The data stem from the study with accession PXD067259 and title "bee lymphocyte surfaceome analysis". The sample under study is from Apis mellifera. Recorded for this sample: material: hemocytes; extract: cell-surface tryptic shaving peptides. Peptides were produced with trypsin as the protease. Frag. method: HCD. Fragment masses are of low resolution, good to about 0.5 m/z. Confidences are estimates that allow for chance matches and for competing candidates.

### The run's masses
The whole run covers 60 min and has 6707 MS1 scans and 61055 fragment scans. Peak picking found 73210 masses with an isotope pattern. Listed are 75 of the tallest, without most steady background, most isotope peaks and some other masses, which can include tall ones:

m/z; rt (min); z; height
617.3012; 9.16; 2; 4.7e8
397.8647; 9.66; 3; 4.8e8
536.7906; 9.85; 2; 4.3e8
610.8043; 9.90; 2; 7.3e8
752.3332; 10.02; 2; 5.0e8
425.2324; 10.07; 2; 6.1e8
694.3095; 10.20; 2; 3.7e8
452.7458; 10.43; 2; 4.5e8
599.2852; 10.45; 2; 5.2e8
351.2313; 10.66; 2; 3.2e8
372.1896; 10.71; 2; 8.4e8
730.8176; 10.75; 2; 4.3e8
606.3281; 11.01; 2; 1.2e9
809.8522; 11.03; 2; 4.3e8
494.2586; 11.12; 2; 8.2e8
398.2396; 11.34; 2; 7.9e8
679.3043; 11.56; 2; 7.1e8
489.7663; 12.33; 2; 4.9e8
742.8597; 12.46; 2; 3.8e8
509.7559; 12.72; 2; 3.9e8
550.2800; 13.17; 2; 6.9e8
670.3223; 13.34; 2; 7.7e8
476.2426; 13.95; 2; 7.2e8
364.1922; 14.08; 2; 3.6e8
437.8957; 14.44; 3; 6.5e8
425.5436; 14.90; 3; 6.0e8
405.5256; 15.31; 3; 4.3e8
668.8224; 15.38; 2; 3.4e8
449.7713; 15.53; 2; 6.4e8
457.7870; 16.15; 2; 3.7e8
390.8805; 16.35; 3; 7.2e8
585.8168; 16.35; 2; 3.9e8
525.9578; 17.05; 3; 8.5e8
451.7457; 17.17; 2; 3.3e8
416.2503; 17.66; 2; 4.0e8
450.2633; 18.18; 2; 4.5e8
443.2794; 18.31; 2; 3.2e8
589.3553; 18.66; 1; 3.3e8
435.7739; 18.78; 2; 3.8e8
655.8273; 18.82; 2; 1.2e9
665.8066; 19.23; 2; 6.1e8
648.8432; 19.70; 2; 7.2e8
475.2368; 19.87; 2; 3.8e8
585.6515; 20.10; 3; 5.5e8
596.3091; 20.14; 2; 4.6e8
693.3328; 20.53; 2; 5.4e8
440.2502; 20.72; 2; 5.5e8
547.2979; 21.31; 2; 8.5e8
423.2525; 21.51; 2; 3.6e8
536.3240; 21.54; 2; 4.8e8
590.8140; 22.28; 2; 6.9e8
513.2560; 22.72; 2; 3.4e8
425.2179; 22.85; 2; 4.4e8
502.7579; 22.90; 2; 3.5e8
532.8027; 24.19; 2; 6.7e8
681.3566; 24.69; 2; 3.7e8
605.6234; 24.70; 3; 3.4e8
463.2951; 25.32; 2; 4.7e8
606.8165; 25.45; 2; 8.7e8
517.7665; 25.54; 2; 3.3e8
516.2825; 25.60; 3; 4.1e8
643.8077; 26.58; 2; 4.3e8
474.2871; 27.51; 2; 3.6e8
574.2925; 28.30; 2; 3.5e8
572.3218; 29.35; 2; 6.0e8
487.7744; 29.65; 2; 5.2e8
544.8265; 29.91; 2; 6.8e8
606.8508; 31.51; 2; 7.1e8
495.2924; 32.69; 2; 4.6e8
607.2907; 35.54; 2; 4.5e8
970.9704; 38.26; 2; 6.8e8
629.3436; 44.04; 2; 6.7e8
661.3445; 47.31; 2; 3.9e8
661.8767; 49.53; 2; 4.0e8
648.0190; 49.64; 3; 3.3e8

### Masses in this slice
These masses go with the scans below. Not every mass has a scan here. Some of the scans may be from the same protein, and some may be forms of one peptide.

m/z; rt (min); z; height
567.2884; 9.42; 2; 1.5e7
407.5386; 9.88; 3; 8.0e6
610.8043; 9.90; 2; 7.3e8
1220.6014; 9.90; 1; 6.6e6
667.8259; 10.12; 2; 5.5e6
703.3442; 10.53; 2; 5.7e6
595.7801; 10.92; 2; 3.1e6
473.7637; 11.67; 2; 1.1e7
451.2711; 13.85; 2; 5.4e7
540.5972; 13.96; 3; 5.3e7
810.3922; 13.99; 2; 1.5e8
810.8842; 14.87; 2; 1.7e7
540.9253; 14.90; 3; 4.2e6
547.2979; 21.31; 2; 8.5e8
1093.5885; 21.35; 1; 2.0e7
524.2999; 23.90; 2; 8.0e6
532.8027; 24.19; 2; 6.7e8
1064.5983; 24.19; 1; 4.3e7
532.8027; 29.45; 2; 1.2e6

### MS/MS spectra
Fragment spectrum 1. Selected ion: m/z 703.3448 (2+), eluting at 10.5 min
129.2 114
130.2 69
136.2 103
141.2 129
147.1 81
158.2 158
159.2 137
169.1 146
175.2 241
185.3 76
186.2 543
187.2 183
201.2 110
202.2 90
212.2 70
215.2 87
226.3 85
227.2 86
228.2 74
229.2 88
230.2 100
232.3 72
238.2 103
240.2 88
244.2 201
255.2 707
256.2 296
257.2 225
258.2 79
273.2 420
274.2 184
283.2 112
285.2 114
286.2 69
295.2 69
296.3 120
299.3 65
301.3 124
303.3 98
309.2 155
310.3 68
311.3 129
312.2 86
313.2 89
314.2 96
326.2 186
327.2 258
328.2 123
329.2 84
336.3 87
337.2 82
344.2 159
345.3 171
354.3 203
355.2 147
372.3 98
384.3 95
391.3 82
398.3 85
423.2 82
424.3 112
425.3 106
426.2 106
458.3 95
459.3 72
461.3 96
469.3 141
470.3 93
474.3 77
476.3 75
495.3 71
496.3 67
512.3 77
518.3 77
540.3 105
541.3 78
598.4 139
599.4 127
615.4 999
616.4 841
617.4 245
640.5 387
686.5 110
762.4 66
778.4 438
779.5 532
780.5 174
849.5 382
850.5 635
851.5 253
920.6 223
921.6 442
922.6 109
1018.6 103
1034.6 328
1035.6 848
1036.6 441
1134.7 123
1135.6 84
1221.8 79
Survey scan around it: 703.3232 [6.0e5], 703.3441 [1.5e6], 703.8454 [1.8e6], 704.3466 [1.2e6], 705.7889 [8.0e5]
First choice: ANSVNAAYPSQAGR
How sure: 99%
Matched peaks: 175.2 (y1 +R) | 232.3 (y2 +G) | 303.3 (y3 +A) | 518.3 (y5 +SQ) | 615.4 (y6 +P) | 778.4 (y7 +Y) | 849.5 (y8 +A) | 920.6 (y9 +A) | 1034.6 (y10 +N) | 186.2 (b2 +AN) | 273.2 (b3 +S) | 372.3 (b4 +V) | 215.2 (y2-NH3) | 285.2 (y3-H2O) | 598.4 (y6-NH3) | 169.1 (b2-NH3) | 255.2 (b3-H2O) | 354.3 (b4-H2O) | 469.3 (b5-NH3) | 540.3 (b6-NH3) | 344.2 (a4) | 458.3 (a5) | 158.2 (a2 or y1-NH3) | 136.2 (imm Y)

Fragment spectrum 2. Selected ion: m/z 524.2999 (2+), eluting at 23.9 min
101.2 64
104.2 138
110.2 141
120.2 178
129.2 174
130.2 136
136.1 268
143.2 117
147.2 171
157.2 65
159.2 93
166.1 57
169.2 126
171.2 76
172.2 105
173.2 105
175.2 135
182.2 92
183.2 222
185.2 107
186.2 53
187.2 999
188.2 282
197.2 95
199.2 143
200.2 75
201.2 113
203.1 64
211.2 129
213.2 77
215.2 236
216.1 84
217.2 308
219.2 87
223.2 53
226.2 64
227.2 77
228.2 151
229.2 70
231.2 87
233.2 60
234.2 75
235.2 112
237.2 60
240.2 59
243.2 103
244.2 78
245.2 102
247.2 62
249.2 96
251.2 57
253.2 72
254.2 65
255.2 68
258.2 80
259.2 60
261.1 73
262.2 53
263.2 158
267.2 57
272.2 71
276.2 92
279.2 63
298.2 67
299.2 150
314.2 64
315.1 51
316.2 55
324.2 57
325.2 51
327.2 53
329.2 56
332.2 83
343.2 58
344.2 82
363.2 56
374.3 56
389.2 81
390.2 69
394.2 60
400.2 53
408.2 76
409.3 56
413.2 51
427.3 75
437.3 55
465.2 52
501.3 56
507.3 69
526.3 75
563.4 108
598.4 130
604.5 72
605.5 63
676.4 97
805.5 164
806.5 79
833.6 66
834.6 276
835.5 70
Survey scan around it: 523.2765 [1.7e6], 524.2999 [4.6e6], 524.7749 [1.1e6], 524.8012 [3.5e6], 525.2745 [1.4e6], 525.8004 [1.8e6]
First choice: unidentified

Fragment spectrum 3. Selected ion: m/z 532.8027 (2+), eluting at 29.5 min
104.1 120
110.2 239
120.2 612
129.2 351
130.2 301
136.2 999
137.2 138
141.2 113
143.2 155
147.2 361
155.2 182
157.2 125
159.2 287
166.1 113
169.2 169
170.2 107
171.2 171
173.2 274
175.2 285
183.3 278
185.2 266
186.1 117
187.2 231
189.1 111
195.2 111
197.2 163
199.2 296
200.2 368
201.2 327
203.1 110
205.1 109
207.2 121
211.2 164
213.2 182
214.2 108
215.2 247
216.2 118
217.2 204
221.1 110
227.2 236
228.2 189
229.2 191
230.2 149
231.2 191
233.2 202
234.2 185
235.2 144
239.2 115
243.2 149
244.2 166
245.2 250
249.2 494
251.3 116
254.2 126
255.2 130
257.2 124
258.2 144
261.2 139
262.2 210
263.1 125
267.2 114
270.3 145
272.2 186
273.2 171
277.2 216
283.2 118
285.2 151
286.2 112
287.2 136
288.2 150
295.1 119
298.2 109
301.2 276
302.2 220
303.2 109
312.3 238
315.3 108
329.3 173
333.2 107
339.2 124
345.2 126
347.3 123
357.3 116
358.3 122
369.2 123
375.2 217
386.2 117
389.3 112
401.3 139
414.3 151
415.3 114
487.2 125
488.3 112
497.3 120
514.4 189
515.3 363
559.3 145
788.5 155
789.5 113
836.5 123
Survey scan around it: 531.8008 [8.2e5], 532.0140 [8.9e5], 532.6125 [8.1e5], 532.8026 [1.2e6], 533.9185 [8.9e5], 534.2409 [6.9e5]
First choice: YLTQAILDK
How sure: 99%
Matched peaks: 147.2 (y1 +K) | 262.2 (y2 +D) | 375.2 (y3 +L) | 788.5 (y7) | 277.2 (b2 +YL) | 129.2 (y1-H2O) | 249.2 (a2) | 559.3 (y5 or b5-H2O)

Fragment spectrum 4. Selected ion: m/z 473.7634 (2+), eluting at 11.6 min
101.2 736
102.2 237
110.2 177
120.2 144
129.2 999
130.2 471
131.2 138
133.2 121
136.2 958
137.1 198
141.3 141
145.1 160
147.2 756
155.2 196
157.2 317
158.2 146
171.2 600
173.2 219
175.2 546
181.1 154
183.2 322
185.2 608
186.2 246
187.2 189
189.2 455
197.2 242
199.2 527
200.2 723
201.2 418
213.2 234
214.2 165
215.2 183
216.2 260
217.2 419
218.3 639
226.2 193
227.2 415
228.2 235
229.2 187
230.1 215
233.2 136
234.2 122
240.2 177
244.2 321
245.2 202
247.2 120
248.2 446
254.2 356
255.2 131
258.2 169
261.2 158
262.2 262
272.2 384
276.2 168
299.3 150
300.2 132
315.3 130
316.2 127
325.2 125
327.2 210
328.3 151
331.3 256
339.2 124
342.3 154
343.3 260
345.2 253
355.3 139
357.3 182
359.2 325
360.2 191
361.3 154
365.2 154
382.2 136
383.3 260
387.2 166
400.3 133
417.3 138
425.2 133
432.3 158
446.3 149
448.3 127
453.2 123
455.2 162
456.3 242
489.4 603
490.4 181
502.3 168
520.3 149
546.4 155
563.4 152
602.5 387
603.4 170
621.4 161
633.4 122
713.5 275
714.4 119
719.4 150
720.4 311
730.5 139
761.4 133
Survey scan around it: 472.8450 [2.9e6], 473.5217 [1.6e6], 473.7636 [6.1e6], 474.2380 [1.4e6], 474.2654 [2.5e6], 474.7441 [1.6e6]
First choice: TDQLGTIAK
How sure: 99%
Matched peaks: 147.2 (y1 +K) | 218.3 (y2 +A) | 331.3 (y3 +I) | 432.3 (y4 +T) | 489.4 (y5 +G) | 602.5 (y6 +L) | 730.5 (y7 +Q) | 217.2 (b2 +TD) | 345.2 (b3 +Q) | 129.2 (y1-H2O) | 200.2 (y2-H2O) | 713.5 (y7-NH3) | 327.2 (b3-H2O) | 189.2 (a2) | 490.4 (y5 isotope) | 603.4 (y6 isotope) | 714.4 (y7-NH3 isotope)

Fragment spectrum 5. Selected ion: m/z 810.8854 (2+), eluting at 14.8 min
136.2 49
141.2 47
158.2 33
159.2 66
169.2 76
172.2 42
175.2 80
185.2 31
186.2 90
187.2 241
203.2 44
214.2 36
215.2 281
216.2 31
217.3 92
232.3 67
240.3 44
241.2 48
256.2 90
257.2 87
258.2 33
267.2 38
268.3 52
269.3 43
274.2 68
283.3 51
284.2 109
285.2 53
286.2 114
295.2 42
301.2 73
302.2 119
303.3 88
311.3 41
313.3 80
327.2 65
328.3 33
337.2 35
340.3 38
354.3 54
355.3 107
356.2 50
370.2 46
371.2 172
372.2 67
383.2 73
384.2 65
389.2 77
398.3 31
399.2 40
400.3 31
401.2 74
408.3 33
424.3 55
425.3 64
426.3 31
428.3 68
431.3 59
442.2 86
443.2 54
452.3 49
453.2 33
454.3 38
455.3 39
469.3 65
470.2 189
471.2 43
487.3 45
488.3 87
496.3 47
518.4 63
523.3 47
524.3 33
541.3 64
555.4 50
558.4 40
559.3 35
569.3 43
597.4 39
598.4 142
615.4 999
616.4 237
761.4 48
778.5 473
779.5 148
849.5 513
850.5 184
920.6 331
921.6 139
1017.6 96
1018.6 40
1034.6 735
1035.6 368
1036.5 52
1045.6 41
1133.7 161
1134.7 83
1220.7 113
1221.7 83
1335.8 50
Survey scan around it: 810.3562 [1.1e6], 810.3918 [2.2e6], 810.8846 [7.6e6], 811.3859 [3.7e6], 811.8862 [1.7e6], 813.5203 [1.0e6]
Against scan 1, the neutral mass is about 215.08 Da heavier. Recurring here: that scan's y2, y3, y5, y6, y7, y8, y9 and y10. Shifted by that mass: that scan's b2 to 401.2 (b4 here), b3 to 488.3 (b5 here).
First choice: VDAN(deam)SVNAAYPSQAGR
How sure: 85%
Competing matches: VDANSVN(deam)AAYPSQAGR - 10%
Matched peaks (best match): 175.2 (y1 +R) | 232.3 (y2 +G) | 303.3 (y3 +A) | 431.3 (y4 +Q) | 518.4 (y5 +S) | 615.4 (y6 +P) | 778.5 (y7 +Y) | 849.5 (y8 +A) | 425.3 (y8^2+) | 920.6 (y9 +A) | 1034.6 (y10 +N) | 1133.7 (y11 +V) | 1220.7 (y12 +S) | 215.2 (b2 +VD) | 286.2 (b3 +A) | 401.2 (b4 +N(deam)) | 488.3 (b5 +S) | 158.2 (y1-NH3) | 214.2 (y2-H2O) | 597.4 (y6-H2O) | 598.4 (y6-NH3) | 1017.6 (y10-NH3) | 268.3 (b3-H2O) | 383.2 (b4-H2O) | 470.2 (b5-H2O) | 569.3 (b6-H2O) | 187.2 (a2) | 136.2 (imm Y) | 616.4 (y6 isotope) | 779.5 (y7 isotope) | 850.5 (y8 isotope) | 921.6 (y9 isotope) | 1018.6 (y10-NH3 isotope) | 1035.6 (y10 isotope) | 1134.7 (y11 isotope) | 1221.7 (y12 isotope)

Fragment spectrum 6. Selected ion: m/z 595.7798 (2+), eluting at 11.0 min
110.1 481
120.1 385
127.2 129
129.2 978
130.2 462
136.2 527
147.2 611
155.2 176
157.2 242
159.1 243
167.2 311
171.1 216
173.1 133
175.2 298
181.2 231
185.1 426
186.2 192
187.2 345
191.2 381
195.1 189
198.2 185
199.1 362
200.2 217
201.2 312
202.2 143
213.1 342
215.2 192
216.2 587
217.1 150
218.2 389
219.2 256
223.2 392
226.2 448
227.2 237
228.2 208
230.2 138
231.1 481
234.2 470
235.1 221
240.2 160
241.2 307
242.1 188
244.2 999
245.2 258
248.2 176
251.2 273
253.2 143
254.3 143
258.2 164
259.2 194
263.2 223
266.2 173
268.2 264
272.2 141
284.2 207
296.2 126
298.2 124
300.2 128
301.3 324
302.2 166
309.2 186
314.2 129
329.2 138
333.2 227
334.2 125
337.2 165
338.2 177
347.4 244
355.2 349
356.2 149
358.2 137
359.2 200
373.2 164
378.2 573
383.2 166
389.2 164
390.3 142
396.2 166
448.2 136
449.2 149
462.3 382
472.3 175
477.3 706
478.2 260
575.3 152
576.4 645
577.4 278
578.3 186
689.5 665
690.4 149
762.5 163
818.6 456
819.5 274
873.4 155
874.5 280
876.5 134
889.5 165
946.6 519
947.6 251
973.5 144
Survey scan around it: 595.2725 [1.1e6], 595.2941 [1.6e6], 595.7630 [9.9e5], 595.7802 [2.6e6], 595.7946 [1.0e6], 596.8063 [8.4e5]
First choice: EKDAGTTEDPK
How sure: 80%
Matched peaks: 147.2 (y1 +K) | 244.2 (y2 +P) | 359.2 (y3 +D) | 818.6 (y8) | 258.2 (b2 +EK) | 373.2 (b3 +D) | 129.2 (y1-H2O) | 226.2 (y2-H2O) | 240.2 (b2-H2O) | 241.2 (b2-NH3) | 355.2 (b3-H2O) | 230.2 (a2) | 819.5 (y8 isotope)

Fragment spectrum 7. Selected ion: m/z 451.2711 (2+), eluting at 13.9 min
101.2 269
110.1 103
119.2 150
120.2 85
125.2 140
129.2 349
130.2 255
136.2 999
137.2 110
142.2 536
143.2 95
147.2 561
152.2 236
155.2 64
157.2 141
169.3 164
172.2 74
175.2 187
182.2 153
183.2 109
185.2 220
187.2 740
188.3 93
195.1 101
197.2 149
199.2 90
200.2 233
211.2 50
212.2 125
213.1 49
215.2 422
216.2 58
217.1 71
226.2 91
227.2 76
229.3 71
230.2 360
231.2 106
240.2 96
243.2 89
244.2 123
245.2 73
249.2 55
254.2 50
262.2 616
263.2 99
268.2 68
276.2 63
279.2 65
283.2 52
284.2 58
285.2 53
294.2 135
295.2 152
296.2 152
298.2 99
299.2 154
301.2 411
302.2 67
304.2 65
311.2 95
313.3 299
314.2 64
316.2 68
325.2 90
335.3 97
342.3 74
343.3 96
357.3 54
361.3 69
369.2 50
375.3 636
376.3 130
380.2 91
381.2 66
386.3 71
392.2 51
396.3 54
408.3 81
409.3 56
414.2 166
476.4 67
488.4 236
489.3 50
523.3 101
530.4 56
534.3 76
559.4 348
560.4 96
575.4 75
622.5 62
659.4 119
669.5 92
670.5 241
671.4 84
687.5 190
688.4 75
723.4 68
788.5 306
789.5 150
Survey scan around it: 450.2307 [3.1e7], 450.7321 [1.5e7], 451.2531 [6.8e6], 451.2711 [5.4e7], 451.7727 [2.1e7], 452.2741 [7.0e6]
Compared with scan 3, the neutral mass is about 163.06 Da lighter. Shared peaks include that scan's y1, y2, y3 and y7.
First choice: LTQAILDK
How sure: 99%
Matched peaks: 147.2 (y1 +K) | 262.2 (y2 +D) | 375.3 (y3 +L) | 488.4 (y4 +I) | 559.4 (y5 +A) | 687.5 (y6 +Q) | 788.5 (y7 +T) | 215.2 (b2 +LT) | 343.3 (b3 +Q) | 414.2 (b4 +A) | 129.2 (y1-H2O) | 244.2 (y2-H2O) | 357.3 (y3-H2O) | 669.5 (y6-H2O) | 670.5 (y6-NH3) | 197.2 (b2-H2O) | 325.2 (b3-H2O) | 396.3 (b4-H2O) | 622.5 (b6-H2O) | 187.2 (a2) | 376.3 (y3 isotope) | 489.3 (y4 isotope) | 560.4 (y5 isotope) | 671.4 (y6-NH3 isotope) | 688.4 (y6 isotope) | 789.5 (y7 isotope)

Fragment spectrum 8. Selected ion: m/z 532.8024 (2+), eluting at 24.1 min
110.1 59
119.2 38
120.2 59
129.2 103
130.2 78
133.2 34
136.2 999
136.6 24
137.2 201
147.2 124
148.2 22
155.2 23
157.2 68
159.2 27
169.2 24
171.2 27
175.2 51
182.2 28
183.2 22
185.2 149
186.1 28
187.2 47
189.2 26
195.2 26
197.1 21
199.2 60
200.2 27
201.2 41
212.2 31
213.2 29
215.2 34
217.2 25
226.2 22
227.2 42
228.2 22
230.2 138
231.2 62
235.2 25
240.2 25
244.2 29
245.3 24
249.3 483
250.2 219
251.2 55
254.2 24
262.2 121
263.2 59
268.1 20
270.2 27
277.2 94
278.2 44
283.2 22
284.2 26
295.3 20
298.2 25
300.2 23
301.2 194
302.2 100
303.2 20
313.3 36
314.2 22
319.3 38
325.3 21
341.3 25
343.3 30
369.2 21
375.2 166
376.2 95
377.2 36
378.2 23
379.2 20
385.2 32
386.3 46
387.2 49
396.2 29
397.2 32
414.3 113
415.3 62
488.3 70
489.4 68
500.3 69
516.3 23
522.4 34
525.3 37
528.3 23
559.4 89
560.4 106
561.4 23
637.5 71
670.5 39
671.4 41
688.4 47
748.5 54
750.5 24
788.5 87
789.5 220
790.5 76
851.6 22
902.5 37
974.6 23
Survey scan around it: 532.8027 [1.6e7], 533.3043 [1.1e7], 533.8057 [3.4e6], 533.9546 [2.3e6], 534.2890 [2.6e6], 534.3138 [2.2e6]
Same precursor as scan 3, but 5 min earlier. Recurring here: scan 3's b2, y1, y2, y3 and y7.
First choice: YLTQAILDK
How sure: 99%
Matched peaks: 147.2 (y1 +K) | 262.2 (y2 +D) | 375.2 (y3 +L) | 559.4 (y5 +AI) | 788.5 (y7 +TQ) | 277.2 (b2 +YL) | 129.2 (y1-H2O) | 244.2 (y2-H2O) | 670.5 (y6-NH3) | 560.4 (b5-NH3) | 249.3 (a2) | 561.4 (b5-NH3 isotope)

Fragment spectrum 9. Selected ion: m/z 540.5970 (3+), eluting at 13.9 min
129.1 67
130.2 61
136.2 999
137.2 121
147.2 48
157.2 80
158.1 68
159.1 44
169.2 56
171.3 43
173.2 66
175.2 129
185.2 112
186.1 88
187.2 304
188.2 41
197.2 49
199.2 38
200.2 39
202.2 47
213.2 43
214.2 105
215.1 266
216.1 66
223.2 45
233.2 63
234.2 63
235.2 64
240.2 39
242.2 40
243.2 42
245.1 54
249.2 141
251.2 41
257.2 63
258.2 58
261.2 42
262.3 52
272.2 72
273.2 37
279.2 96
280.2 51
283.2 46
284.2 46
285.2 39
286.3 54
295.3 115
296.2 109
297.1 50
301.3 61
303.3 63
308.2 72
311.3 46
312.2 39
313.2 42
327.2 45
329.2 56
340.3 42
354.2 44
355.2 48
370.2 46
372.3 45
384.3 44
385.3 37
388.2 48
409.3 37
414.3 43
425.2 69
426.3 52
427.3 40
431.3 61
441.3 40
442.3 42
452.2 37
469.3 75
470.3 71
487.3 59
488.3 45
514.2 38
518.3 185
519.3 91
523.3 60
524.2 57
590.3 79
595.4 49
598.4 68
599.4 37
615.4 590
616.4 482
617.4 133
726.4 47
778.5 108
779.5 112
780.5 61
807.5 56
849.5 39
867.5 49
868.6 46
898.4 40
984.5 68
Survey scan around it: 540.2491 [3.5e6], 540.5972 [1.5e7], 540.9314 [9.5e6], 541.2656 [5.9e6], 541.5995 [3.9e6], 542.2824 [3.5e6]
Relative to scan 5, the neutral mass is about 0.99 Da lighter. Recurring here: scan 5's b2, y1, y3, y4, y5, y6, y7 and y8.
First choice: VDANSVNAAYPSQAGR
How sure: 99%
Matched peaks: 175.2 (y1 +R) | 303.3 (y3 +AG) | 431.3 (y4 +Q) | 518.3 (y5 +S) | 615.4 (y6 +P) | 778.5 (y7 +Y) | 849.5 (y8 +A) | 215.1 (b2 +VD) | 487.3 (b5 +ANS) | 157.2 (y1-H2O) | 214.2 (y2-H2O) | 197.2 (b2-H2O) | 469.3 (b5-H2O) | 187.2 (a2) | 136.2 (imm Y)

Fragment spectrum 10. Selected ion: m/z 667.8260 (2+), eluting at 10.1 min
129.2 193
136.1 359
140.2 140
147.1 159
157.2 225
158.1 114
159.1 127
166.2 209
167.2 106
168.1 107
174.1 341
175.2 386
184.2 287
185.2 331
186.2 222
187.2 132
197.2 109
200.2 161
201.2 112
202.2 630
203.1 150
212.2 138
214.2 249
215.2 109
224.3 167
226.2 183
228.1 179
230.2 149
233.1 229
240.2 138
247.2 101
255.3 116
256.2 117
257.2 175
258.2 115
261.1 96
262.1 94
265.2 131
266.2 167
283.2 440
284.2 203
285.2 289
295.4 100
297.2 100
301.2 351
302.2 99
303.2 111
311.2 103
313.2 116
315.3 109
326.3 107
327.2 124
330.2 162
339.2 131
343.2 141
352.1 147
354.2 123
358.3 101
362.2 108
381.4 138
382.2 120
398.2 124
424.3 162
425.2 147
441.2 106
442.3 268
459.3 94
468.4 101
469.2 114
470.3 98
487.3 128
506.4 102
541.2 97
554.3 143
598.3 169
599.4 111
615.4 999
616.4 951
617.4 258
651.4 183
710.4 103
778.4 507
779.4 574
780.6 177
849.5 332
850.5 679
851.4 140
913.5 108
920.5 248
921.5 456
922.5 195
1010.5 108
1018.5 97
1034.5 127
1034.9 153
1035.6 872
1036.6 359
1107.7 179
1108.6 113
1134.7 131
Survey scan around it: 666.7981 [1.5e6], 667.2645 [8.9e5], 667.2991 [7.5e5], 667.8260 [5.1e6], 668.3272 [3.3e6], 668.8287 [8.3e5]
Against scan 1, the neutral mass is about 71.04 Da lighter. Shared peaks include that scan's y1, y3, y6, y7, y8, y9 and y10. Moved by the same mass: scan 1's b3 to 202.2 (b2 here), b4 to 301.2 (b3 here).
First choice: NSVNAAYPSQAGR
How sure: 99%
Matched peaks: 175.2 (y1 +R) | 303.2 (y3 +AG) | 615.4 (y6 +PSQ) | 778.4 (y7 +Y) | 849.5 (y8 +A) | 920.5 (y9 +A) | 1034.5 (y10 +N) | 202.2 (b2 +NS) | 301.2 (b3 +V) | 157.2 (y1-H2O) | 214.2 (y2-H2O) | 598.3 (y6-NH3) | 184.2 (b2-H2O) | 185.2 (b2-NH3) | 283.2 (b3-H2O) | 398.2 (b4-NH3) | 468.4 (b5-H2O) | 174.1 (a2) | 136.1 (imm Y)

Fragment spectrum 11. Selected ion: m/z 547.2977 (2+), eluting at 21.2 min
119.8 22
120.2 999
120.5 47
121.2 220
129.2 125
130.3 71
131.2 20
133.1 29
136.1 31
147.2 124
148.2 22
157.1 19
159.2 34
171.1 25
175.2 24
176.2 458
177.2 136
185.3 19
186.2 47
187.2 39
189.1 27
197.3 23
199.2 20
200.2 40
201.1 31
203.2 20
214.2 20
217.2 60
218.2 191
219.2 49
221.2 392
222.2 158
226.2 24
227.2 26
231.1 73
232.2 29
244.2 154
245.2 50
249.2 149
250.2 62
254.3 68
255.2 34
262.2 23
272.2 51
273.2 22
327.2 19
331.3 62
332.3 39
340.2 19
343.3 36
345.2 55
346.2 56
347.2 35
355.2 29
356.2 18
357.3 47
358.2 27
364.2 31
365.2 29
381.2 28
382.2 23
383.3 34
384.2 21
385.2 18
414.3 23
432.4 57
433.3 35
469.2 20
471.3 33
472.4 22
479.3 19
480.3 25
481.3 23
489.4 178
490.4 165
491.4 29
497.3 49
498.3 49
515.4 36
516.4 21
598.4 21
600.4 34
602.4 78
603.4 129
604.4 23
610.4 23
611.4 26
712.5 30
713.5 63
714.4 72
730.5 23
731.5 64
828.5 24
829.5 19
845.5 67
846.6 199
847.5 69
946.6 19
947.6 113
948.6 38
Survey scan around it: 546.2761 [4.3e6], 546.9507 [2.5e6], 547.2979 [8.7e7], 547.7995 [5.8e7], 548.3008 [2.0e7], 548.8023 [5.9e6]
Compared with scan 4, the neutral mass is about 147.07 Da heavier. Shared peaks include that scan's y1, y2, y3, y4, y5, y6 and y7. Moved by the same mass: scan 4's b2 to 364.2 (b3 here).
First choice: FTDQLGTIAK
How sure: 99%
Matched peaks: 147.2 (y1 +K) | 218.2 (y2 +A) | 331.3 (y3 +I) | 432.4 (y4 +T) | 489.4 (y5 +G) | 602.4 (y6 +L) | 730.5 (y7 +Q) | 845.5 (y8 +D) | 249.2 (b2 +FT) | 364.2 (b3 +D) | 947.6 (b9) | 129.2 (y1-H2O) | 200.2 (y2-H2O) | 471.3 (y5-H2O) | 712.5 (y7-H2O) | 713.5 (y7-NH3) | 828.5 (y8-NH3) | 231.1 (b2-H2O) | 346.2 (b3-H2O) | 221.2 (a2) | 948.6 (b9 isotope)

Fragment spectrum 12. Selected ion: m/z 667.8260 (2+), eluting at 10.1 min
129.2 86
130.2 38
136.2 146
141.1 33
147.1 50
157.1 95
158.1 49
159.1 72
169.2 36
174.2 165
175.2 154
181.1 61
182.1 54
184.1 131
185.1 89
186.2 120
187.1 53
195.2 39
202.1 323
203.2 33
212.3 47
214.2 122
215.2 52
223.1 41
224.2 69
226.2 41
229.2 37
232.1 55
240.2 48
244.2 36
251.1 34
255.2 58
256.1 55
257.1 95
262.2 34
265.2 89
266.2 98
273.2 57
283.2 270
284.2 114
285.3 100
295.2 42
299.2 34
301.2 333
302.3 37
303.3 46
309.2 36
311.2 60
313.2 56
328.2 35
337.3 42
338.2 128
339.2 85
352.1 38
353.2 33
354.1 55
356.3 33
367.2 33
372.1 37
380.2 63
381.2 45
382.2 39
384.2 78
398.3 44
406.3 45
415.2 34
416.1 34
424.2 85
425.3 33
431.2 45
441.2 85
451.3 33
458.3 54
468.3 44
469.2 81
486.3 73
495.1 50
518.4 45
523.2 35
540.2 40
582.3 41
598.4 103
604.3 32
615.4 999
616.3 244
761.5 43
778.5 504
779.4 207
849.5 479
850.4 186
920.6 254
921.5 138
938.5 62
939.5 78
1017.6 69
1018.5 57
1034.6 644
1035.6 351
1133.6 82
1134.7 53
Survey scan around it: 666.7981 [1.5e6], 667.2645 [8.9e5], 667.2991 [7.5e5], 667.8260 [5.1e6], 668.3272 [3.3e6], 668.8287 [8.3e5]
Same precursor as scan 10 and at about the same time. The peaks in common include scan 10's b3, y1, y3, y6, y7, y8, y9 and y10.
First choice: NSVNAAYPSQAGR
How sure: 99%
Matched peaks: 175.2 (y1 +R) | 232.1 (y2 +G) | 303.3 (y3 +A) | 431.2 (y4 +Q) | 518.4 (y5 +S) | 615.4 (y6 +P) | 778.5 (y7 +Y) | 849.5 (y8 +A) | 920.6 (y9 +A) | 1034.6 (y10 +N) | 1133.6 (y11 +V) | 202.1 (b2 +NS) | 301.2 (b3 +V) | 415.2 (b4 +N) | 486.3 (b5 +A) | 157.1 (y1-H2O) | 214.2 (y2-H2O) | 598.4 (y6-NH3) | 1017.6 (y10-NH3) | 184.1 (b2-H2O) | 283.2 (b3-H2O) | 398.3 (b4-NH3) | 468.3 (b5-H2O) | 469.2 (b5-NH3) | 540.2 (b6-NH3) | 174.2 (a2) | 273.2 (a3) | 458.3 (a5) | 136.2 (imm Y) | 616.3 (y6 isotope) | 779.4 (y7 isotope) | 850.4 (y8 isotope) | 921.5 (y9 isotope) | 1018.5 (y10-NH3 isotope) | 1035.6 (y10 isotope) | 1134.7 (y11 isotope)

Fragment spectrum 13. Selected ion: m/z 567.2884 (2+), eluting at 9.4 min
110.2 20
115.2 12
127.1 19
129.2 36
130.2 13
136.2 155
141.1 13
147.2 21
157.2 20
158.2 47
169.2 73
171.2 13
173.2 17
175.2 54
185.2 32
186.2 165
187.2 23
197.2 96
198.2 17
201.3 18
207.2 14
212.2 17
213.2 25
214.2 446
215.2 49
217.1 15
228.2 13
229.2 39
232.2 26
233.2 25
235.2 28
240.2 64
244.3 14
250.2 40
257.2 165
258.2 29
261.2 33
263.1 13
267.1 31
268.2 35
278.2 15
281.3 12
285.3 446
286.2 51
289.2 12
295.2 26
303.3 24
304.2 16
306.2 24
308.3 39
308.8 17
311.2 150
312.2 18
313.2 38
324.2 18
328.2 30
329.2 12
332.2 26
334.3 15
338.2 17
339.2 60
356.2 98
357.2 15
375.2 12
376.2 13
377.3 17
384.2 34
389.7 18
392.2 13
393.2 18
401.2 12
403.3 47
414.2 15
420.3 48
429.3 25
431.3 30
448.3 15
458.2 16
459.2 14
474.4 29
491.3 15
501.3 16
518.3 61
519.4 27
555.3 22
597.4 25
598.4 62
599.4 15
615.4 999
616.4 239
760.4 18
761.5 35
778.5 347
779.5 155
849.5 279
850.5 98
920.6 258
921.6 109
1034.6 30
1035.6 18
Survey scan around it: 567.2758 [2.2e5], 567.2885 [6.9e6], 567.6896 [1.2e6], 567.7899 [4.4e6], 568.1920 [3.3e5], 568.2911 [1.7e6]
Against scan 10, this peptide measures about 201.08 Da lighter. The peaks in common include scan 10's y1, y3, y6, y7, y8, y9 and y10.
First choice: VNAAYPSQAGR
How sure: 99%
Matched peaks: 175.2 (y1 +R) | 232.2 (y2 +G) | 303.3 (y3 +A) | 431.3 (y4 +Q) | 518.3 (y5 +S) | 615.4 (y6 +P) | 308.3 (y6^2+) | 778.5 (y7 +Y) | 849.5 (y8 +A) | 920.6 (y9 +A) | 1034.6 (y10 +N) | 214.2 (b2 +VN) | 285.3 (b3 +A) | 356.2 (b4 +A) | 519.4 (b5 +Y) | 616.4 (b6 +P) | 158.2 (y1-NH3) | 597.4 (y6-H2O) | 761.5 (y7-NH3) | 197.2 (b2-NH3) | 267.1 (b3-H2O) | 268.2 (b3-NH3) | 339.2 (b4-NH3) | 186.2 (a2) | 257.2 (a3) | 328.2 (a4) | 136.2 (imm Y) | 357.2 (b4 isotope) | 779.5 (y7 isotope) | 850.5 (y8 isotope) | 921.6 (y9 isotope) | 1035.6 (y10 isotope)

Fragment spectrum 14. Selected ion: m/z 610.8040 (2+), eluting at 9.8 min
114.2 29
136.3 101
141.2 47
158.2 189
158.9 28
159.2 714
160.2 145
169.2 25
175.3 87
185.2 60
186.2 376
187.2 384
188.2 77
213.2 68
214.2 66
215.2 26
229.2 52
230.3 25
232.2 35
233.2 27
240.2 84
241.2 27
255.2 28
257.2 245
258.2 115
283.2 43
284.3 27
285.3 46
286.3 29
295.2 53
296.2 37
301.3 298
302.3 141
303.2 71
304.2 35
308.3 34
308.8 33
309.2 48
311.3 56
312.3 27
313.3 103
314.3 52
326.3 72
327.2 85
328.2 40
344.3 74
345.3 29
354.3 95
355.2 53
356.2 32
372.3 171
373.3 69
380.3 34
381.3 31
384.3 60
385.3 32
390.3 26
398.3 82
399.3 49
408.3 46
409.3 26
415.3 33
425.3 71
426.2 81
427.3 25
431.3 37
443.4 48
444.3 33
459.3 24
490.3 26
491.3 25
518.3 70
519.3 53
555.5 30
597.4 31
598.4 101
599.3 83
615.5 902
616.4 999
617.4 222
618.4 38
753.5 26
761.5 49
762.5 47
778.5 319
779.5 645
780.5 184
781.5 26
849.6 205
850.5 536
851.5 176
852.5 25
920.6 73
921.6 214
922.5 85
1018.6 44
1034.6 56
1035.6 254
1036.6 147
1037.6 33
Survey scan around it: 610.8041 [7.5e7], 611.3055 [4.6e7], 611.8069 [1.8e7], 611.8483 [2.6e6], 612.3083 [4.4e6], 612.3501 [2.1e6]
Against scan 13, the neutral mass is about 87.03 Da heavier. The peaks in common include scan 13's y3, y4, y5, y6, y7, y8, y9 and y10. Shifted by that mass: scan 13's b2 to 301.3 (b3 here), b3 to 372.3 (b4 here), b4 to 443.4 (b5 here).
First choice: SVNAAYPSQAGR
How sure: 99%
Matched peaks: 175.3 (y1 +R) | 232.2 (y2 +G) | 303.2 (y3 +A) | 431.3 (y4 +Q) | 518.3 (y5 +S) | 615.5 (y6 +P) | 778.5 (y7 +Y) | 849.6 (y8 +A) | 920.6 (y9 +A) | 1034.6 (y10 +N) | 187.2 (b2 +SV) | 301.3 (b3 +N) | 372.3 (b4 +A) | 443.4 (b5 +A) | 158.2 (y1-NH3) | 285.3 (y3-H2O) | 597.4 (y6-H2O) | 598.4 (y6-NH3) | 761.5 (y7-NH3) | 169.2 (b2-H2O) | 283.2 (b3-H2O) | 354.3 (b4-H2O) | 426.2 (b5-NH3) | 159.2 (a2) | 344.3 (a4) | 415.3 (a5) | 1018.6 (a11) | 136.3 (imm Y) | 427.3 (b5-NH3 isotope)

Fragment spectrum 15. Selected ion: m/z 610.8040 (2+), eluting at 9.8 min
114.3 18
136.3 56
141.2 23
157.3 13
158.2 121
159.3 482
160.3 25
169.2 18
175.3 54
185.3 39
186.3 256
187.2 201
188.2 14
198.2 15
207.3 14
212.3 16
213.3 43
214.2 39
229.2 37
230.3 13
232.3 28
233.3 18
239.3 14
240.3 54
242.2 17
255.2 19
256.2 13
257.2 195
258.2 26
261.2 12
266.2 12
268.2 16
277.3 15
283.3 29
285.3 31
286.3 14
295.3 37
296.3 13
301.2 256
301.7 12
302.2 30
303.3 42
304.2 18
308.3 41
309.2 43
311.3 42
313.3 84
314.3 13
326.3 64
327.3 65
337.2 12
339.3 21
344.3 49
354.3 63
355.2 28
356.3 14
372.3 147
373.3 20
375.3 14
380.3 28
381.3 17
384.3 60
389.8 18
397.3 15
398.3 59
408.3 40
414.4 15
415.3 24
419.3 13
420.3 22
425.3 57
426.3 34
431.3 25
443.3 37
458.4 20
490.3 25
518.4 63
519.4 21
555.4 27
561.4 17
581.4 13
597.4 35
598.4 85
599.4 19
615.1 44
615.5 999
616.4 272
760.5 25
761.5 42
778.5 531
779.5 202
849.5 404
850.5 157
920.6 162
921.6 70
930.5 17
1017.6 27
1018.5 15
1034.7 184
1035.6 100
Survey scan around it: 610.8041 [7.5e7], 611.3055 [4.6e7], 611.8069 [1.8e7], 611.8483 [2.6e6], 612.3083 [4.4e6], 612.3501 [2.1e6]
Same precursor as scan 14 and at about the same time. The peaks in common include scan 14's y3, y4, y5, y6, y7, y8, y9 and y10.
First choice: SVNAAYPSQAGR
How sure: 99%
Matched peaks: 175.3 (y1 +R) | 232.3 (y2 +G) | 303.3 (y3 +A) | 431.3 (y4 +Q) | 518.4 (y5 +S) | 615.5 (y6 +P) | 308.3 (y6^2+) | 778.5 (y7 +Y) | 849.5 (y8 +A) | 920.6 (y9 +A) | 1034.7 (y10 +N) | 187.2 (b2 +SV) | 301.2 (b3 +N) | 372.3 (b4 +A) | 443.3 (b5 +A) | 158.2 (y1-NH3) | 285.3 (y3-H2O) | 597.4 (y6-H2O) | 598.4 (y6-NH3) | 760.5 (y7-H2O) | 761.5 (y7-NH3) | 1017.6 (y10-NH3) | 283.3 (b3-H2O) | 354.3 (b4-H2O) | 159.3 (a2) | 344.3 (a4) | 415.3 (a5) | 136.3 (imm Y) | 373.3 (b4 isotope) | 519.4 (y5 isotope) | 599.4 (y6-NH3 isotope) | 616.4 (y6 isotope) | 779.5 (y7 isotope) | 850.5 (y8 isotope) | 921.6 (y9 isotope) | 1018.5 (y10-NH3 isotope) | 1035.6 (y10 isotope)

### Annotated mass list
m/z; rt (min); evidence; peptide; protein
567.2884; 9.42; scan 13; VNAAYPSQAGR; Collagen alpha-1(IV) chain isoform X1 (A0A7M7G9D4)
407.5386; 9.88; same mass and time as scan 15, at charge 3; SVNAAYPSQAGR; Collagen alpha-1(IV) chain isoform X1 (A0A7M7G9D4)
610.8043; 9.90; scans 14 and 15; SVNAAYPSQAGR; Collagen alpha-1(IV) chain isoform X1 (A0A7M7G9D4)
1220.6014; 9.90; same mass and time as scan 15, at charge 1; SVNAAYPSQAGR; Collagen alpha-1(IV) chain isoform X1 (A0A7M7G9D4)
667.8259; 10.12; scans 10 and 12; NSVNAAYPSQAGR; Collagen alpha-1(IV) chain isoform X1 (A0A7M7G9D4)
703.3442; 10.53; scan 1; ANSVNAAYPSQAGR; Collagen alpha-1(IV) chain isoform X1 (A0A7M7G9D4)
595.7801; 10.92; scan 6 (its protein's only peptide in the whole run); EKDAGTTEDPK (uncertain); MOB kinase activator-like 2 isoform X1 (A0A7M7LPU7), if the peptide is right (rests on one peptide)
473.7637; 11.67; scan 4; TDQLGTIAK; Collagen alpha-1(IV) chain isoform X1 (A0A7M7G9D4)
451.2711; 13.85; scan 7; LTQAILDK; Collagen alpha-1(IV) chain isoform X1 (A0A7M7G9D4)
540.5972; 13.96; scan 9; VDANSVNAAYPSQAGR; Collagen alpha-1(IV) chain isoform X1 (A0A7M7G9D4)
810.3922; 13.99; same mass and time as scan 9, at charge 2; VDANSVNAAYPSQAGR; Collagen alpha-1(IV) chain isoform X1 (A0A7M7G9D4)
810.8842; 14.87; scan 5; VDAN(deam)SVNAAYPSQAGR (site uncertain); Collagen alpha-1(IV) chain isoform X1 (A0A7M7G9D4)
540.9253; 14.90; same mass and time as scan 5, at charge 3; VDAN(deam)SVNAAYPSQAGR (site uncertain); Collagen alpha-1(IV) chain isoform X1 (A0A7M7G9D4)
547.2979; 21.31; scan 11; FTDQLGTIAK; Collagen alpha-1(IV) chain isoform X1 (A0A7M7G9D4)
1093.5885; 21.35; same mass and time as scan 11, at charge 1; FTDQLGTIAK; Collagen alpha-1(IV) chain isoform X1 (A0A7M7G9D4)
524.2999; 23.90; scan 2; no label; -
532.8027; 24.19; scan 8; YLTQAILDK; Collagen alpha-1(IV) chain isoform X1 (A0A7M7G9D4)
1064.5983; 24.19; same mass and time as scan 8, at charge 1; YLTQAILDK; Collagen alpha-1(IV) chain isoform X1 (A0A7M7G9D4)
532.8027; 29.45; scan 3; YLTQAILDK; Collagen alpha-1(IV) chain isoform X1 (A0A7M7G9D4)

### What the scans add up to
- Scans 1, 3, 4, 5, 7, 8, 9, 10, 11, 12, 13, 14 and 15: 9 peptides of Collagen alpha-1(IV) chain isoform X1 (LOC725926, A0A7M7G9D4). These scans cover residues 290-305, 417-426 and 432-440 of its 444 residues.